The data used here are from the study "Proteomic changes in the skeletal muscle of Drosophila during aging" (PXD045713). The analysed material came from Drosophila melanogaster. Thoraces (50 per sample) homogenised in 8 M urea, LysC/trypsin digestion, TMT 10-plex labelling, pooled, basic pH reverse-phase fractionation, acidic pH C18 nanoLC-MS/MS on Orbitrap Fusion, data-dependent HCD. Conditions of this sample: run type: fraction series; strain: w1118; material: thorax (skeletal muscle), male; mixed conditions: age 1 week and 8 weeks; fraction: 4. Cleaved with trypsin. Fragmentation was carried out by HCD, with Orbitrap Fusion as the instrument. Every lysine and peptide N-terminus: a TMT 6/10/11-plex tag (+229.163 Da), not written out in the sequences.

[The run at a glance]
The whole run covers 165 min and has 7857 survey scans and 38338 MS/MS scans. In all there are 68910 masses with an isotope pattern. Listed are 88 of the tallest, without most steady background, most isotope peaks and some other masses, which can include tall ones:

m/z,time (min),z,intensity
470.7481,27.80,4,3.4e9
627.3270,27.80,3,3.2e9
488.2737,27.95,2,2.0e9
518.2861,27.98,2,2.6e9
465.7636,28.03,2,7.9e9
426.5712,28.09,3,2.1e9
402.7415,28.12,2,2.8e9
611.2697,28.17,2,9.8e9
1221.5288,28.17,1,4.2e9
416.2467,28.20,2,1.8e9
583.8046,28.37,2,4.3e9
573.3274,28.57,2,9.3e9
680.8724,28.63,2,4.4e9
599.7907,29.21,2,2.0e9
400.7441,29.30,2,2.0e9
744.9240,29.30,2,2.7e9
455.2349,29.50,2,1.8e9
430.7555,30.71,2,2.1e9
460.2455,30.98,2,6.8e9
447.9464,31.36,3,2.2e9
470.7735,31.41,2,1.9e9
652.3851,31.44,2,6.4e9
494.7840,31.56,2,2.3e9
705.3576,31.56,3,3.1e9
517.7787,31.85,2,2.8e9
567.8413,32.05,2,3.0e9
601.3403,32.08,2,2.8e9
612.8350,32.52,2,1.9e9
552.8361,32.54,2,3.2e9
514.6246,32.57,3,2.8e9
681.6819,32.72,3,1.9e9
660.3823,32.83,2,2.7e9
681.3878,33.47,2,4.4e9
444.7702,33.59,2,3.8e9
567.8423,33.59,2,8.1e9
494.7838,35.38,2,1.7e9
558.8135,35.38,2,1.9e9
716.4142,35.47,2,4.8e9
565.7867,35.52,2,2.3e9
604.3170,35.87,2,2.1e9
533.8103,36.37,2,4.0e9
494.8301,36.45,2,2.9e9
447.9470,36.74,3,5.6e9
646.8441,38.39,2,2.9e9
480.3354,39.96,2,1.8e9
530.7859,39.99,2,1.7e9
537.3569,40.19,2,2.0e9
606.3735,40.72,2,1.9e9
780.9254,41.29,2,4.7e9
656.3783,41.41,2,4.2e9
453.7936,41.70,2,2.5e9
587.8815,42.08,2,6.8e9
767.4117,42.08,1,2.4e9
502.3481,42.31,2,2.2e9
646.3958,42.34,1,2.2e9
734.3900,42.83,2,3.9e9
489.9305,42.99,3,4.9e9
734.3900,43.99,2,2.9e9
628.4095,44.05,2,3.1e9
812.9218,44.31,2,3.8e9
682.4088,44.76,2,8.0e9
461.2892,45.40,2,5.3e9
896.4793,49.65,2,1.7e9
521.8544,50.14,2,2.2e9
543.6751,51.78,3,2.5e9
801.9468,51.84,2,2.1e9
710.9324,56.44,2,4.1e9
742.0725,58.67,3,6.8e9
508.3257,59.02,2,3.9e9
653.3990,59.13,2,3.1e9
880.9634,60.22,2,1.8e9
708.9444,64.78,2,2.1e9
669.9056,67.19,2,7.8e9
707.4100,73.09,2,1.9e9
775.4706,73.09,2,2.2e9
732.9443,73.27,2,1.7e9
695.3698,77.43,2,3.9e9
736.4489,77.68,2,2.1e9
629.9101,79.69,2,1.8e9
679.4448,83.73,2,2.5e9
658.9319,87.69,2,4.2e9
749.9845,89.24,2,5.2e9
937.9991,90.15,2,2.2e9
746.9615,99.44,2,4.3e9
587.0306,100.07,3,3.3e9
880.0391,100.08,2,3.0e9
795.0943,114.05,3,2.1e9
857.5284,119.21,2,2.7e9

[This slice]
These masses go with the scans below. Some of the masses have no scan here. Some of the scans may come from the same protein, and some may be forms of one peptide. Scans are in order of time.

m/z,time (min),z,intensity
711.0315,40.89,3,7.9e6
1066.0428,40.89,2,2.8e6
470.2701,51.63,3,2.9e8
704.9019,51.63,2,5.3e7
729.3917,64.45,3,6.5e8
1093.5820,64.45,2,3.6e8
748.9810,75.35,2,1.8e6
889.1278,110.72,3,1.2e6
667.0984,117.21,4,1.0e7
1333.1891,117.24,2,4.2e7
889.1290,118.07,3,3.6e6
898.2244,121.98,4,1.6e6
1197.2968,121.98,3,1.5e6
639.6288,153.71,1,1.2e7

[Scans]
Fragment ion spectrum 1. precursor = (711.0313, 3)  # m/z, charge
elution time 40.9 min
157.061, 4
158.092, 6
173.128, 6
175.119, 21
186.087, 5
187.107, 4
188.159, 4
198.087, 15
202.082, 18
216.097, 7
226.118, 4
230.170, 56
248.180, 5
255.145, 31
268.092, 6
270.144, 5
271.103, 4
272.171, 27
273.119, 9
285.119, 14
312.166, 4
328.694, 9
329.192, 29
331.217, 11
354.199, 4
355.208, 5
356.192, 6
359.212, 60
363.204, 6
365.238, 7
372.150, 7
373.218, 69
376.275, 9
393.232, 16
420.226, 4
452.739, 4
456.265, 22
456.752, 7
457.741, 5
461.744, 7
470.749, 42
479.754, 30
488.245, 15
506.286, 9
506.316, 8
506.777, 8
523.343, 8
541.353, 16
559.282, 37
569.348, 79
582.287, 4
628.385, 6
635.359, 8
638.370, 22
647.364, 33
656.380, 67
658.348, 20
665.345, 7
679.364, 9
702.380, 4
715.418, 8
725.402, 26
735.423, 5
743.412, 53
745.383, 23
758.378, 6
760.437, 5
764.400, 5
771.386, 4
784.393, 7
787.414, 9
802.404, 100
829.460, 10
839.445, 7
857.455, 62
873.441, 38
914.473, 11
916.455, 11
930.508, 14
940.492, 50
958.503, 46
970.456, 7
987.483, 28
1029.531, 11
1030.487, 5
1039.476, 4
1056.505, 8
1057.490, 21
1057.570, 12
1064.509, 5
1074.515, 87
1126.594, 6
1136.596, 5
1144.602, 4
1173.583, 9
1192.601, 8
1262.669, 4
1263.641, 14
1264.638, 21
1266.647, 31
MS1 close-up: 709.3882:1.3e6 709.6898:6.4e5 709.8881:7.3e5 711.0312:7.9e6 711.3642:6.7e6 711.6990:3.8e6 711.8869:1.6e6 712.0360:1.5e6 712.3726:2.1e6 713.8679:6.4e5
Likeliest peptide: EPLSSNTVSNAGSVADTPR [99%]
From: PDZ and LIM domain protein Zasp (Zasp52, A1ZA47)
Identified fragments:
y1-NH3: 158.092
y1: 175.119
int NA: 186.087
int VS: 187.107
int NT-H2O: 198.087
int SN: 202.082
int NT: 216.097
whole tag: 230.170
y2-NH3: 255.145
y2: 272.171
int SNA: 273.119
a1: 331.217
y3-H2O: 355.208
y3-NH3: 356.192
b1: 359.212
y3: 373.218
b2: 456.265
y4: 488.245
a3: 541.353
y5: 559.282
b3: 569.348
a4: 628.385
b4-H2O: 638.370
b4: 656.380
y6: 658.348
a5: 715.418
b5-H2O: 725.402
b5: 743.412
y7: 745.383
y8-H2O: 784.393
y8: 802.404
a6: 829.460
b6-H2O: 839.445
b6: 857.455
y9: 873.441
a7: 930.508
b7-H2O: 940.492
b7: 958.503
y10-NH3: 970.456
y10: 987.483
y11-H2O: 1056.505
y11-NH3: 1057.490
b8: 1057.570
y11: 1074.515
b9-H2O: 1126.594
b9: 1144.602
y12: 1173.583

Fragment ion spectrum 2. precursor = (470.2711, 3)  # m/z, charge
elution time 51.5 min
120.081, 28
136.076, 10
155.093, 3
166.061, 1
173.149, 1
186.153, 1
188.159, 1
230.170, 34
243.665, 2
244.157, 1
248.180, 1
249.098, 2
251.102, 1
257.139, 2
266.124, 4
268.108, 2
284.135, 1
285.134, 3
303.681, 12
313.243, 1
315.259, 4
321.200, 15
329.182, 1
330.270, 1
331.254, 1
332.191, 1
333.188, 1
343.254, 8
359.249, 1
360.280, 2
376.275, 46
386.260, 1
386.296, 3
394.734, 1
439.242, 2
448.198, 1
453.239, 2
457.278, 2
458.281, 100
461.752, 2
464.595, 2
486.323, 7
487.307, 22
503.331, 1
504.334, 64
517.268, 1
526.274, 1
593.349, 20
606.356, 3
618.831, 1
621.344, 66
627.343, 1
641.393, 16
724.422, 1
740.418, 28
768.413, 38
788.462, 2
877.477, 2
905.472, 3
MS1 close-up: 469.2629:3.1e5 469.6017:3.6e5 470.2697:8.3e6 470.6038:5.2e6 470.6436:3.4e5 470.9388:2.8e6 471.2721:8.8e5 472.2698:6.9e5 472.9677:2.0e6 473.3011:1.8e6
Likeliest peptide: LDYFHQK [99%]
From: PDZ and LIM domain protein Zasp (Zasp52, A1ZA47)
Identified fragments:
imm. F: 120.081
imm. Y: 136.076
whole tag: 230.170
y2-NH3^2: 244.157
int FH-CO: 257.139
int HQ: 266.124
int FH: 285.134
a1: 315.259
y3^2: 321.200
b1: 343.254
y1-NH3: 359.249
y1: 376.275
y4^2: 394.734
int YFH: 448.198
b5^2: 453.239
b2: 458.281
precursor-NH3^3: 464.595
y2-H2O: 486.323
y2-NH3: 487.307
y2: 504.334
b6^2: 517.268
a3: 593.349
b3: 621.344
y3: 641.393
a4: 740.418
b4: 768.413
y4: 788.462
a5: 877.477
b5: 905.472

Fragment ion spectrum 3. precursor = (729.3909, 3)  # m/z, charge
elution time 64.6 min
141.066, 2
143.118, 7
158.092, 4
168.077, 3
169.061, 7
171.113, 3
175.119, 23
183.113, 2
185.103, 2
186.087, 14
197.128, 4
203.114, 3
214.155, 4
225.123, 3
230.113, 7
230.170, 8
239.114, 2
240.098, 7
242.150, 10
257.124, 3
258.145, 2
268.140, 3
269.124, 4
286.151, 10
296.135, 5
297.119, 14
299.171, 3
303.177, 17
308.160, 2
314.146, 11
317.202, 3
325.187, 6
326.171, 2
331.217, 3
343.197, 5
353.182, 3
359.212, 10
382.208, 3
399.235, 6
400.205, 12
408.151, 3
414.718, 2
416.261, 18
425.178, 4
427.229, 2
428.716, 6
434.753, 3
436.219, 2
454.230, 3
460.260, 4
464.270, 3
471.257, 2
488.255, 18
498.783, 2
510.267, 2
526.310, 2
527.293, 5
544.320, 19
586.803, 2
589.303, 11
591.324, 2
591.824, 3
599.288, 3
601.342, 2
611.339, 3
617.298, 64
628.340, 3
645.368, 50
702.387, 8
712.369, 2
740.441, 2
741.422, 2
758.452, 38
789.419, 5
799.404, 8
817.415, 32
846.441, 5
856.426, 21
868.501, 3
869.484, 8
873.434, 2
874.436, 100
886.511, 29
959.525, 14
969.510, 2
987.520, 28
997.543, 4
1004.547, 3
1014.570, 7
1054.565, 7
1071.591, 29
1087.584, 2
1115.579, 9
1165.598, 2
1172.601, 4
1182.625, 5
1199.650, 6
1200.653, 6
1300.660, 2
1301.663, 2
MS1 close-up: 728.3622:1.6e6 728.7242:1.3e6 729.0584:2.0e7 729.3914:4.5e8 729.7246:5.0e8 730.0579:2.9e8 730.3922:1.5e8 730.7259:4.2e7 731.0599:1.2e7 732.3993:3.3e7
Likeliest peptide: EEELSGLQGQQLTQLQR [99%]
From: PDZ and LIM domain protein Zasp (Zasp52, A1ZA47)
Identified fragments:
int GL-CO: 143.118
y1-NH3: 158.092
int GL: 171.113
y1: 175.119
int QG: 186.087
int LQ-CO: 214.155
int TQ: 230.113
whole tag: 230.170
int LQ: 242.150
int QQ: 257.124
int LSG: 258.145
y2-NH3: 286.151
int GLQ: 299.171
y2: 303.177
int QGQ: 314.146
int QLT-H2O: 325.187
a1: 331.217
int QLT: 343.197
b1: 359.212
y3-NH3: 399.235
y3: 416.261
int LQGQ: 427.229
y7-H2O^2: 434.753
a2: 460.260
int QQLT: 471.257
b2: 488.255
y8-H2O^2: 498.783
y4-H2O: 526.310
y4-NH3: 527.293
y4: 544.320
a3: 589.303
y10-H2O^2: 591.324
y10-H2O^2 iso1: 591.824
b3-H2O: 599.288
b3: 617.298
y5-NH3: 628.340
y5: 645.368
b4-H2O: 712.369
y6-H2O: 740.441
y6-NH3: 741.422
y6: 758.452
a5: 789.419
b5-H2O: 799.404
b5: 817.415
a6: 846.441
b6-H2O: 856.426
y7-H2O: 868.501
y7-NH3: 869.484
b6: 874.436
y7: 886.511
a7: 959.525
b7-H2O: 969.510
b7: 987.520
y8-NH3: 997.543
y8: 1014.570
y9-NH3: 1054.565
y9: 1071.591
a8: 1087.584
b8: 1115.579
b9: 1172.601
y10-NH3: 1182.625
y10: 1199.650
y10 iso1: 1200.653
b10: 1300.660
b10 iso1: 1301.663

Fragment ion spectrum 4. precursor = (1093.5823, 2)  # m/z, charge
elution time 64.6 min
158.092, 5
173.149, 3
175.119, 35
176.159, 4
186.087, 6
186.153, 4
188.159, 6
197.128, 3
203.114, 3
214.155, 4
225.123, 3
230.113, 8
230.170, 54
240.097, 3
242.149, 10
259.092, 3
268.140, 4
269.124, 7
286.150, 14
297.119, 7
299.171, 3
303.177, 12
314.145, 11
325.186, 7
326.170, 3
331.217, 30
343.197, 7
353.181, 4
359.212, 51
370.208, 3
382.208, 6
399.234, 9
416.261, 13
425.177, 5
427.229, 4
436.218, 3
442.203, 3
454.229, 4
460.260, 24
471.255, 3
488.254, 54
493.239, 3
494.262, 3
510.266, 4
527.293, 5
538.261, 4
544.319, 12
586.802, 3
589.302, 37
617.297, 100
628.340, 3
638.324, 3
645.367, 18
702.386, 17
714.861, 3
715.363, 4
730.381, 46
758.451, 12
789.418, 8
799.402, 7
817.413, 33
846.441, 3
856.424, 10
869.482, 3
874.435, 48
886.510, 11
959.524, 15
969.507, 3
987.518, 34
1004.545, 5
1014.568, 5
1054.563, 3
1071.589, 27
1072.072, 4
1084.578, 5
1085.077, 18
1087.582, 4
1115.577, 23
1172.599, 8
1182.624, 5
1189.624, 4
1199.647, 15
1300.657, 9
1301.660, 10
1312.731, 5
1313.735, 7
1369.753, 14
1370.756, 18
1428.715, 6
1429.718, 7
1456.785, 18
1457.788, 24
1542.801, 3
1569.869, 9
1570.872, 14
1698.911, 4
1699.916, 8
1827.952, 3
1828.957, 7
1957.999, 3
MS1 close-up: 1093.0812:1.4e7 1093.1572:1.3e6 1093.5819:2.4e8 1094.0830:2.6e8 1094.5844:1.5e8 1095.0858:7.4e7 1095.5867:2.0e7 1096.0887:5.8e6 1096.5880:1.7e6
Same neutral mass as scan 3, in a different charge state and at about the same time. Shared peaks include scan 3's y3, y4, y5, y6, y7, y8, y9 and y10.
Likeliest peptide: EEELSGLQGQQLTQLQR [99%]
From: PDZ and LIM domain protein Zasp (Zasp52, A1ZA47)
Identified fragments:
y1-NH3: 158.092
y1: 175.119
int QG: 186.087
int LQ-CO: 214.155
int TQ: 230.113
whole tag: 230.170
int LQ: 242.149
int EE: 259.092
y2-NH3: 286.150
int GLQ: 299.171
y2: 303.177
int QGQ: 314.145
int QLT-H2O: 325.186
a1: 331.217
int QLT: 343.197
b1: 359.212
int QQL: 370.208
y3-NH3: 399.234
y3: 416.261
int LQGQ: 427.229
int QGQQ: 442.203
a2: 460.260
int QQLT: 471.255
b2: 488.254
y4-NH3: 527.293
y4: 544.319
a3: 589.302
b3: 617.297
y5-NH3: 628.340
y5: 645.367
a4: 702.386
b4: 730.381
y6: 758.451
a5: 789.418
b5-H2O: 799.402
b5: 817.413
a6: 846.441
b6-H2O: 856.424
y7-NH3: 869.482
b6: 874.435
y7: 886.510
a7: 959.524
b7-H2O: 969.507
b7: 987.518
y8: 1014.568
y9-NH3: 1054.563
y9: 1071.589
precursor-H2O^2: 1084.578
precursor-NH3^2: 1085.077
a8: 1087.582
b8: 1115.577
b9: 1172.599
y10-NH3: 1182.624
y10: 1199.647
b10: 1300.657
b10 iso1: 1301.660
y11: 1312.731
y11 iso1: 1313.735
y12: 1369.753
y12 iso1: 1370.756
b11: 1428.715
b11 iso1: 1429.718
y13: 1456.785
y13 iso1: 1457.788
y14: 1569.869
y14 iso1: 1570.872
y15: 1698.911
y15 iso1: 1699.916
y16: 1827.952

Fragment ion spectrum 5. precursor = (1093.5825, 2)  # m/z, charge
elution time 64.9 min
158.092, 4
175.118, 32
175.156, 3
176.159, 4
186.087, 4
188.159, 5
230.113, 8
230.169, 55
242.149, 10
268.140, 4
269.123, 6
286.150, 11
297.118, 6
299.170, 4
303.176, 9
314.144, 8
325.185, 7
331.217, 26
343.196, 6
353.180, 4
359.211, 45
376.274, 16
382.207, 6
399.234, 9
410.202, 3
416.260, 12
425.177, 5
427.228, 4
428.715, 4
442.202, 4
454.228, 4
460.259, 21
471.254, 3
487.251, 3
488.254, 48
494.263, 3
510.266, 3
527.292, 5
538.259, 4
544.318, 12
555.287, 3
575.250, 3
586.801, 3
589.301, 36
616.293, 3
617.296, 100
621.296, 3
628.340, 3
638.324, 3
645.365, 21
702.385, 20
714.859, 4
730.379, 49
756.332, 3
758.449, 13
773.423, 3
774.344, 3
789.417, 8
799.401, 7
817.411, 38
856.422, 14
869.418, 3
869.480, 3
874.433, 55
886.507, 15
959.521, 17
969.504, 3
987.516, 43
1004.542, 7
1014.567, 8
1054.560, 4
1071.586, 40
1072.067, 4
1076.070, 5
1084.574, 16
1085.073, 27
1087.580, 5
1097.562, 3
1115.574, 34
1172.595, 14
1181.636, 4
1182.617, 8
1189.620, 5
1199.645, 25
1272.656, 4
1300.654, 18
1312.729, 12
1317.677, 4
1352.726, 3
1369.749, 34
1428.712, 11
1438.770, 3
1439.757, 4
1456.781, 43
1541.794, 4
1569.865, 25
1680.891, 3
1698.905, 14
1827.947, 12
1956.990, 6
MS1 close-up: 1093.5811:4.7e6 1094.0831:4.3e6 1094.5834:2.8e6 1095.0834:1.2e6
Same precursor as scan 4 and at about the same time. Recurring here: that scan's y9, y10, y11, y12, y13, y14, y15 and y16.
Likeliest peptide: EEELSGLQGQQLTQLQR [99%]
From: PDZ and LIM domain protein Zasp (Zasp52, A1ZA47)
Identified fragments:
y1-NH3: 158.092
y1: 175.118
int QG: 186.087
int TQ: 230.113
whole tag: 230.169
int LQ: 242.149
y2-NH3: 286.150
int GLQ: 299.170
y2: 303.176
int QGQ: 314.144
int QLT-H2O: 325.185
a1: 331.217
int QLT: 343.196
b1: 359.211
y3-NH3: 399.234
y3: 416.260
int LQGQ: 427.228
int QGQQ: 442.202
a2: 460.259
int QQLT: 471.254
b2: 488.254
y4-NH3: 527.292
y4: 544.318
a3: 589.301
b3: 617.296
y5-NH3: 628.340
y5: 645.365
a4: 702.385
b4: 730.379
y6: 758.449
a5: 789.417
b5-H2O: 799.401
b5: 817.411
b6-H2O: 856.422
y7-NH3: 869.480
b6: 874.433
y7: 886.507
a7: 959.521
b7-H2O: 969.504
b7: 987.516
y8: 1014.567
y9-NH3: 1054.560
y9: 1071.586
precursor-H2O^2: 1084.574
precursor-NH3^2: 1085.073
a8: 1087.580
b8-H2O: 1097.562
b8: 1115.574
b9: 1172.595
y10-H2O: 1181.636
y10-NH3: 1182.617
y10: 1199.645
a10: 1272.656
b10: 1300.654
y11: 1312.729
y12-NH3: 1352.726
y12: 1369.749
b11: 1428.712
y13-H2O: 1438.770
y13-NH3: 1439.757
y13: 1456.781
b12: 1541.794
y14: 1569.865
y15-H2O: 1680.891
y15: 1698.905
y16: 1827.947

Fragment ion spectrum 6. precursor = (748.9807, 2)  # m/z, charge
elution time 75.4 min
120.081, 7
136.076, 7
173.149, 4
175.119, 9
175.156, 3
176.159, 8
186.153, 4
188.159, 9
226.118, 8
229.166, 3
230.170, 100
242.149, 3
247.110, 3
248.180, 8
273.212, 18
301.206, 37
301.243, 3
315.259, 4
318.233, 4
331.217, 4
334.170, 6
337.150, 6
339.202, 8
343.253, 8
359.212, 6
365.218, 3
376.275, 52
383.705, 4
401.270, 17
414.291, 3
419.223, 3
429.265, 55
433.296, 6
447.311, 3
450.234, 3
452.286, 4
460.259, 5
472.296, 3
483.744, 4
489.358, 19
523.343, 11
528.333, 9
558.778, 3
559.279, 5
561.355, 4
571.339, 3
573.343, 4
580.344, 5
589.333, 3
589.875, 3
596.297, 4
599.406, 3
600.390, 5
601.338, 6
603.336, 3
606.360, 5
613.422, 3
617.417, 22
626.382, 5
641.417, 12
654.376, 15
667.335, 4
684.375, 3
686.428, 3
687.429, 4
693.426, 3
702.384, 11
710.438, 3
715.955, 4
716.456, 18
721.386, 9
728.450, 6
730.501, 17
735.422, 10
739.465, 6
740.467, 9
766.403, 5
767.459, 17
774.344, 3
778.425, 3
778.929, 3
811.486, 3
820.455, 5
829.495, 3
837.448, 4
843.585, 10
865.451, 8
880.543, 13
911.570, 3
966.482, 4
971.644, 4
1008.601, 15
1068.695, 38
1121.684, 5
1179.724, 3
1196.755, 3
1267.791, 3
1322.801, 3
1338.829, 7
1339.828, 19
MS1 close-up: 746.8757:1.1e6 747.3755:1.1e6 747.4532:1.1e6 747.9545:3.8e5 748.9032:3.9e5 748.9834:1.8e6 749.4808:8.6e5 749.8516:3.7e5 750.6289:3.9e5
Likeliest peptide: AQPQLLQIK [99%]
From: PDZ and LIM domain protein Zasp (Zasp52, A1ZA47)
Identified fragments:
int QP: 226.118
whole tag: 230.170
int QL: 242.149
a1: 273.212
b1: 301.206
int PQL: 339.202
y1: 376.275
a2: 401.270
b2: 429.265
int PQLL: 452.286
y2: 489.358
int PQLLQ: 580.344
y3-H2O: 599.406
y3-NH3: 600.390
y3: 617.417
a4: 626.382
b4: 654.376
int PQLLQI: 693.426
y4: 730.501
a5: 739.465
precursor-NH3^2: 740.467
b5: 767.459
y5: 843.585
b6: 880.543
y6: 971.644
b7: 1008.601
y7: 1068.695
b8: 1121.684
y8-NH3: 1179.724
y8: 1196.755

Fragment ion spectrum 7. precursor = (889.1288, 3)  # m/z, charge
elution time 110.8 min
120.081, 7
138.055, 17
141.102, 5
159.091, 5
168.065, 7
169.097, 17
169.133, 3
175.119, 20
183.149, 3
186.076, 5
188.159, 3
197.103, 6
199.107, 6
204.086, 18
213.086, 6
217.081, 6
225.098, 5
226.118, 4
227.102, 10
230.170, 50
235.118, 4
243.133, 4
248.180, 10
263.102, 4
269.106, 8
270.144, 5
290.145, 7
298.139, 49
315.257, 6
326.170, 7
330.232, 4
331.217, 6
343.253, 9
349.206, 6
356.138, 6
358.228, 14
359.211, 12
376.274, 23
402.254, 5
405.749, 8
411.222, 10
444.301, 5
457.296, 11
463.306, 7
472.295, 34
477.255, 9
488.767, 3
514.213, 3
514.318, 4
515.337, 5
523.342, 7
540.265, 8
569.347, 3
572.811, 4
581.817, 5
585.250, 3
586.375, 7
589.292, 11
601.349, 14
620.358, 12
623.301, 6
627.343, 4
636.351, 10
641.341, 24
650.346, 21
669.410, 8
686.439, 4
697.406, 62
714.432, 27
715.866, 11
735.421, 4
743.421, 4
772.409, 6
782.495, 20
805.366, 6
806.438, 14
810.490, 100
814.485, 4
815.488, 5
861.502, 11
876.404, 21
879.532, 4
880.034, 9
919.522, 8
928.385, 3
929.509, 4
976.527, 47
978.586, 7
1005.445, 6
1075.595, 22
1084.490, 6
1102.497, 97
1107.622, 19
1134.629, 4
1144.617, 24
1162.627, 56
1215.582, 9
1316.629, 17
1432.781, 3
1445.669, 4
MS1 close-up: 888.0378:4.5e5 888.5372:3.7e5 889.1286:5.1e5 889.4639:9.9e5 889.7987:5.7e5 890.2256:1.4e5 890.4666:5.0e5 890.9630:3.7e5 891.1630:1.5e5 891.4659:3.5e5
Likeliest peptide: ELPQLPAELETIPEASEAVEDR [99%]
From: PDZ and LIM domain protein Zasp (Zasp52, A1ZA47)
Identified fragments:
y1: 175.119
whole tag: 230.170
y2: 290.145
int PAE: 298.139
a1: 331.217
b1: 359.211
int LPAE: 411.222
a2: 444.301
b2: 472.295
int PEASE: 514.213
int PAELE: 540.265
b3: 569.347
int PEASEA: 585.250
y5: 589.292
a4: 669.410
b4: 697.406
a5: 782.495
y7: 805.366
b5: 810.490
y8: 876.404
b7: 978.586
y9: 1005.445
y10-H2O: 1084.490
y10: 1102.497
b8: 1107.622
y11: 1215.582
y12: 1316.629
b11-H2O: 1432.781
y13: 1445.669

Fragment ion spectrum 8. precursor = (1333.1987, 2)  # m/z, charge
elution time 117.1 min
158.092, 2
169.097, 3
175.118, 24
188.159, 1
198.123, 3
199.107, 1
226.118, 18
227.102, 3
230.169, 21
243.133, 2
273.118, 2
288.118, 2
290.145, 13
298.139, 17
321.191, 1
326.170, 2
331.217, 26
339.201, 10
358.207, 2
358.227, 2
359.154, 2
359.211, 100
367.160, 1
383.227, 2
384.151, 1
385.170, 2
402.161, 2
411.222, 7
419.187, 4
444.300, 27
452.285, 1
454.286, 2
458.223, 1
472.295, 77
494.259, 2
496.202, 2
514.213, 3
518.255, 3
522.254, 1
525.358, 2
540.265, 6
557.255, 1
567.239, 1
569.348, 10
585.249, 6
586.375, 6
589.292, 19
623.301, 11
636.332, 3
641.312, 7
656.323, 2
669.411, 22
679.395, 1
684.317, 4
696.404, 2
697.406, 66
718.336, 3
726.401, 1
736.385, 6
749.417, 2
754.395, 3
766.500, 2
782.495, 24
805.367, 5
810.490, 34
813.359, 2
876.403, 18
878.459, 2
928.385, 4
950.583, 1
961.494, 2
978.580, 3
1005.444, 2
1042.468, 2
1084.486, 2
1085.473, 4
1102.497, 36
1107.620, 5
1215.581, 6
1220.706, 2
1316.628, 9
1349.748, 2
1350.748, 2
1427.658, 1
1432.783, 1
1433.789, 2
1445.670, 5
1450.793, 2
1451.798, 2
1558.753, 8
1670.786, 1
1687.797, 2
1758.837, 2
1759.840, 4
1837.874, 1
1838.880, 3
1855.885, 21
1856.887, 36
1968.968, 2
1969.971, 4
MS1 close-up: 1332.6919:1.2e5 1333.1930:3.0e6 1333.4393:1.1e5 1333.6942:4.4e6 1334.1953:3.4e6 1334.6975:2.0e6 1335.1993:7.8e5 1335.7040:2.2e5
Same neutral mass as scan 7, in a different charge state, but 6 min later. Shared peaks include scan 7's y5, y7, y8, y9, y10, y11, y12 and y13.
Likeliest peptide: ELPQLPAELETIPEASEAVEDR [90%]
From: PDZ and LIM domain protein Zasp (Zasp52, A1ZA47)
Identified fragments:
y1-NH3: 158.092
int PA: 169.097
y1: 175.118
int PQ-CO: 198.123
int PE-CO: 199.107
int PQ: 226.118
int PE: 227.102
whole tag: 230.169
int EL: 243.133
y2-NH3: 273.118
int EAS: 288.118
y2: 290.145
int PAE: 298.139
a1: 331.217
int LPQ: 339.201
int ASEA: 359.154
b1: 359.211
int PEAS: 385.170
y3-NH3: 402.161
int LPAE: 411.222
y3: 419.187
a2: 444.300
int LPQL: 452.285
b2-H2O: 454.286
b2: 472.295
int PEASE: 514.213
y4: 518.255
int PAELE: 540.265
b3: 569.348
int PEASEA: 585.249
y5: 589.292
int PQLPAE: 636.332
int PAELET: 641.312
a4: 669.411
b4-H2O: 679.395
b4: 697.406
y6: 718.336
a5: 782.495
y7: 805.367
b5: 810.490
y8: 876.403
a7: 950.583
b7: 978.580
y9: 1005.444
y10-H2O: 1084.486
y10-NH3: 1085.473
y10: 1102.497
b8: 1107.620
y11: 1215.581
b9: 1220.706
y12: 1316.628
b10: 1349.748
b10 iso1: 1350.748
y13-H2O: 1427.658
b11-H2O: 1432.783
b11-H2O iso1: 1433.789
y13: 1445.670
b11: 1450.793
b11 iso1: 1451.798
y14: 1558.753
y15: 1687.797
y16: 1758.837
y17-H2O: 1837.874
y17-H2O iso1: 1838.880
y17: 1855.885
y17 iso1: 1856.887
y18: 1968.968
y18 iso1: 1969.971

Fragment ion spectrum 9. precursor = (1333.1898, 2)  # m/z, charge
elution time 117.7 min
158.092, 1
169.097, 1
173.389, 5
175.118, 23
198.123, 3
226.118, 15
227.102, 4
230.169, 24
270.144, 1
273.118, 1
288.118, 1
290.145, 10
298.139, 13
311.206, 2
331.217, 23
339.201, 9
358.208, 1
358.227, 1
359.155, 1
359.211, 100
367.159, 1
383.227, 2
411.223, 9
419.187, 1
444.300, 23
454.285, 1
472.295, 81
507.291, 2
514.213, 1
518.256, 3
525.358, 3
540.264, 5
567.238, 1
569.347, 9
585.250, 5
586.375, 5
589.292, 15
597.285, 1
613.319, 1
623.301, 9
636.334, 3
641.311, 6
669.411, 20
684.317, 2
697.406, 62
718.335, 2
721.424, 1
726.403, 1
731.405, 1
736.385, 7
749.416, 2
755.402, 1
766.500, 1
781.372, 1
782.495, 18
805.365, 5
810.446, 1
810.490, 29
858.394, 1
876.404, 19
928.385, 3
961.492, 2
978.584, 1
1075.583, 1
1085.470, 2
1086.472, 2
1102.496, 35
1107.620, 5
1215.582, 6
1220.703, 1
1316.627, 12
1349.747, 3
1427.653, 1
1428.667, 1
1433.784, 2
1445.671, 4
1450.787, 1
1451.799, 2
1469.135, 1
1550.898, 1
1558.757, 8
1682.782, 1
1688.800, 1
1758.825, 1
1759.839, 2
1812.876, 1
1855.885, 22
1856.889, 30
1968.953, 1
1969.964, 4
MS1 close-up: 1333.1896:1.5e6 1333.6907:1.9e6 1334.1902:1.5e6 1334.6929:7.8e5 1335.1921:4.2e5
Same neutral mass as scan 7, at another charge, but 7 min later. Recurring here: that scan's y2, y5, y7, y8, y10, y11, y12 and y13.
Likeliest peptide: ELPQLPAELETIPEASEAVEDR [99%]
From: PDZ and LIM domain protein Zasp (Zasp52, A1ZA47)
Identified fragments:
y1-NH3: 158.092
int PA: 169.097
y1: 175.118
int PQ-CO: 198.123
int PQ: 226.118
int PE: 227.102
whole tag: 230.169
y2-NH3: 273.118
int EAS: 288.118
y2: 290.145
int PAE: 298.139
a1: 331.217
int LPQ: 339.201
int ASEA: 359.155
b1: 359.211
int LPAE: 411.223
y3: 419.187
a2: 444.300
b2-H2O: 454.285
b2: 472.295
int PQLPA: 507.291
int PEASE: 514.213
y4: 518.256
int PAELE: 540.264
b3: 569.347
int PEASEA: 585.250
y5: 589.292
int PQLPAE: 636.334
int PAELET: 641.311
a4: 669.411
b4: 697.406
y6: 718.335
a5: 782.495
y7: 805.365
b5: 810.490
y8-H2O: 858.394
y8: 876.404
b7: 978.584
y10-NH3: 1085.470
y10-NH3 iso1: 1086.472
y10: 1102.496
b8: 1107.620
y11: 1215.582
b9: 1220.703
y12: 1316.627
b10: 1349.747
y13-H2O: 1427.653
y13-H2O iso1: 1428.667
y13: 1445.671
b11: 1450.787
b11 iso1: 1451.799
y14: 1558.757
y16: 1758.825
y16 iso1: 1759.839
y17: 1855.885
y17 iso1: 1856.889
y18: 1968.953

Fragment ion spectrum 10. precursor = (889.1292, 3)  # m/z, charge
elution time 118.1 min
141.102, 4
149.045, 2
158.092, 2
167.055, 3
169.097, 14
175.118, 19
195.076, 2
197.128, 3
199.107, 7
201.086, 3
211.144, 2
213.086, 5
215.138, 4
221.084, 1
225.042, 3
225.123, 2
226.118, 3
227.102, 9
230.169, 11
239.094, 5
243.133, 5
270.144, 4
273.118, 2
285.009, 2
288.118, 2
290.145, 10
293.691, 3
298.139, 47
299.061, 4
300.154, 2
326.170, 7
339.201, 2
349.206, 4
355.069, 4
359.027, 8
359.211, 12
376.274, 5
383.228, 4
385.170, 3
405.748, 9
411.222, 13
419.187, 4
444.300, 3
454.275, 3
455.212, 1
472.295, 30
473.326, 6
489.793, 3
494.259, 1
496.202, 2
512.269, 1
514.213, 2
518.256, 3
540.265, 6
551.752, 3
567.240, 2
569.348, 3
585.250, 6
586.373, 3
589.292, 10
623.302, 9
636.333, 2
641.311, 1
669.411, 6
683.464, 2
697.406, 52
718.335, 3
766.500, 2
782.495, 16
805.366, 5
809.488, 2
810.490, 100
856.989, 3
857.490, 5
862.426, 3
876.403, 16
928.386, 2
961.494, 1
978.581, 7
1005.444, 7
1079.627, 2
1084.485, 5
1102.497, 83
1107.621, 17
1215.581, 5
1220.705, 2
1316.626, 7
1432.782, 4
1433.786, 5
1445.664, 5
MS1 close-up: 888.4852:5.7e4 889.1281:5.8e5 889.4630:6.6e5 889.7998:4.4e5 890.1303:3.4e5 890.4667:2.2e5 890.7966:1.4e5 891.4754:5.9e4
The same neutral mass as scan 9, in a different charge state and at about the same time. Recurring here: that scan's y5, y6, y7, y8, y10, y11, y12 and y13.
Likeliest peptide: ELPQLPAELETIPEASEAVEDR [99%]
From: PDZ and LIM domain protein Zasp (Zasp52, A1ZA47)
Identified fragments:
int PA-CO: 141.102
y1-NH3: 158.092
int PA: 169.097
y1: 175.118
int TI-H2O: 197.128
int PE-CO: 199.107
int AE: 201.086
int LP: 211.144
int TI: 215.138
int EL-H2O: 225.123
int PQ: 226.118
int PE: 227.102
whole tag: 230.169
int EL: 243.133
y2-NH3: 273.118
int EAS: 288.118
y2: 290.145
int PAE: 298.139
int EAV: 300.154
int LPQ: 339.201
b1: 359.211
int PEAS: 385.170
int LPAE: 411.222
y3: 419.187
a2: 444.300
b2: 472.295
int PEASE: 514.213
y4: 518.256
int PAELE: 540.265
y10^2: 551.752
b3: 569.348
int PEASEA: 585.250
y5: 589.292
int PQLPAE: 636.333
int PAELET: 641.311
a4: 669.411
b4: 697.406
y6: 718.335
a5: 782.495
y7: 805.366
b5: 810.490
y8: 876.403
b7: 978.581
y9: 1005.444
a8: 1079.627
y10-H2O: 1084.485
y10: 1102.497
b8: 1107.621
y11: 1215.581
b9: 1220.705
y12: 1316.626
b11-H2O: 1432.782
b11-H2O iso1: 1433.786
y13: 1445.664

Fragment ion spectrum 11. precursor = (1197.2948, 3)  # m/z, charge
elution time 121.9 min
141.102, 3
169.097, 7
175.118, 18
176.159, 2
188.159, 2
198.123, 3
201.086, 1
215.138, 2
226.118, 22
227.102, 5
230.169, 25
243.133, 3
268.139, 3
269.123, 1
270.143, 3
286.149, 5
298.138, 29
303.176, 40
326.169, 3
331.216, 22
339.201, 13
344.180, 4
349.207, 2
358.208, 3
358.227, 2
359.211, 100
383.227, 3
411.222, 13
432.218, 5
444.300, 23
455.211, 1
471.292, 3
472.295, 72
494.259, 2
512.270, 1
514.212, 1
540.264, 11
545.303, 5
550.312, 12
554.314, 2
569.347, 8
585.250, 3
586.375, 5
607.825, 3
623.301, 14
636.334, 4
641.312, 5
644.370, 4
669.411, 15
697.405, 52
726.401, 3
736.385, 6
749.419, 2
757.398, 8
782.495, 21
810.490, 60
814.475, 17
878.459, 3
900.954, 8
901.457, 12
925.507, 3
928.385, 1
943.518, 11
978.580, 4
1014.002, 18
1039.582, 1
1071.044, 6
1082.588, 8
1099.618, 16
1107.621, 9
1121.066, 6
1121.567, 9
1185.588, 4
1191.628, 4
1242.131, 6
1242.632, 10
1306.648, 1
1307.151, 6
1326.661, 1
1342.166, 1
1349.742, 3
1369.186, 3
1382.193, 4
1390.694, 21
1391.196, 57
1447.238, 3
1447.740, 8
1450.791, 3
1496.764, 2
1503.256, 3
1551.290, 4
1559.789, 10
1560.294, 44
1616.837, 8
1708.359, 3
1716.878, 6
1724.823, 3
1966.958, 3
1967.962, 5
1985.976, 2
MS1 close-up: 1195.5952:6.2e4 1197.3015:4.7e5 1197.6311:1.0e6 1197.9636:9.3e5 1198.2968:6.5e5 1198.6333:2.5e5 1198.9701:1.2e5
Against scan 8, this peptide measures about 924.48 Da heavier. Shared peaks include that scan's b3, b4, b5, b7, b8, b10, b11 and y1.
Likeliest peptide: ELPQLPAELETIPEASEAVEDREGLVIEQR [99%]
From: PDZ and LIM domain protein Zasp (Zasp52, A1ZA47)
Identified fragments:
int PA-CO: 141.102
int PA: 169.097
y1: 175.118
int PQ-CO: 198.123
int AE: 201.086
int TI: 215.138
int PQ: 226.118
int PE: 227.102
whole tag: 230.169
int EL: 243.133
y2-NH3: 286.149
int PAE: 298.138
y2: 303.176
int LET-H2O: 326.169
a1: 331.216
int LPQ: 339.201
int LET: 344.180
b1: 359.211
int LPAE: 411.222
y3: 432.218
a2: 444.300
b2: 472.295
int PEASE: 514.212
int PAELE: 540.264
y4: 545.303
y9^2: 550.312
b3: 569.347
int PEASEA: 585.250
y10^2: 607.825
int PQLPAE: 636.334
int PAELET: 641.312
y5: 644.370
a4: 669.411
b4: 697.405
y13^2: 757.398
a5: 782.495
b5: 810.490
y7: 814.475
y16^2: 900.954
y16^2 iso1: 901.457
y8-H2O: 925.507
y8: 943.518
b7: 978.580
y18^2: 1014.002
y9-NH3: 1082.588
y9: 1099.618
b8: 1107.621
y20^2: 1121.066
y20^2 iso1: 1121.567
y21^2: 1185.588
precursor-NH3^3: 1191.628
y22^2: 1242.131
y22^2 iso1: 1242.632
y23^2: 1306.648
y11-NH3: 1326.661
y24^2: 1342.166
b10: 1349.742
y25-NH3^2: 1382.193
y25^2: 1390.694
y25^2 iso1: 1391.196
y26^2: 1447.238
y26^2 iso1: 1447.740
b11: 1450.791
y13-NH3: 1496.764
y28-NH3^2: 1551.290
y28^2: 1559.789

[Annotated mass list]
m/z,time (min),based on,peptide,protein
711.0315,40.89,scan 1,EPLSSNTVSNAGSVADTPR,Zasp52
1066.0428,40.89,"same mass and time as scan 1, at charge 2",EPLSSNTVSNAGSVADTPR,Zasp52
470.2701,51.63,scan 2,LDYFHQK,Zasp52
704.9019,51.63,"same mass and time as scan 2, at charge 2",LDYFHQK,Zasp52
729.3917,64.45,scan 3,EEELSGLQGQQLTQLQR,Zasp52
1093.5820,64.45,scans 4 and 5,EEELSGLQGQQLTQLQR,Zasp52
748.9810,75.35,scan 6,AQPQLLQIK,Zasp52
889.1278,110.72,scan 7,ELPQLPAELETIPEASEAVEDR,Zasp52
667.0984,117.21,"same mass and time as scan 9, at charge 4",ELPQLPAELETIPEASEAVEDR,Zasp52
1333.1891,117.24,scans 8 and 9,ELPQLPAELETIPEASEAVEDR,Zasp52
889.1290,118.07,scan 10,ELPQLPAELETIPEASEAVEDR,Zasp52
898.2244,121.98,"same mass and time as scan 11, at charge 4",ELPQLPAELETIPEASEAVEDREGLVIEQR,Zasp52
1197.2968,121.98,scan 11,ELPQLPAELETIPEASEAVEDREGLVIEQR,Zasp52
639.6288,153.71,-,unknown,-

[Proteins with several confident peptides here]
- Scans 1, 2, 3, 4, 5, 6, 7, 8, 9, 10 and 11: 6 peptides of PDZ and LIM domain protein Zasp (Zasp52, A1ZA47). These scans cover residues 2-10, 793-822, 1114-1132 and 1161-1184 of its 2194 residues.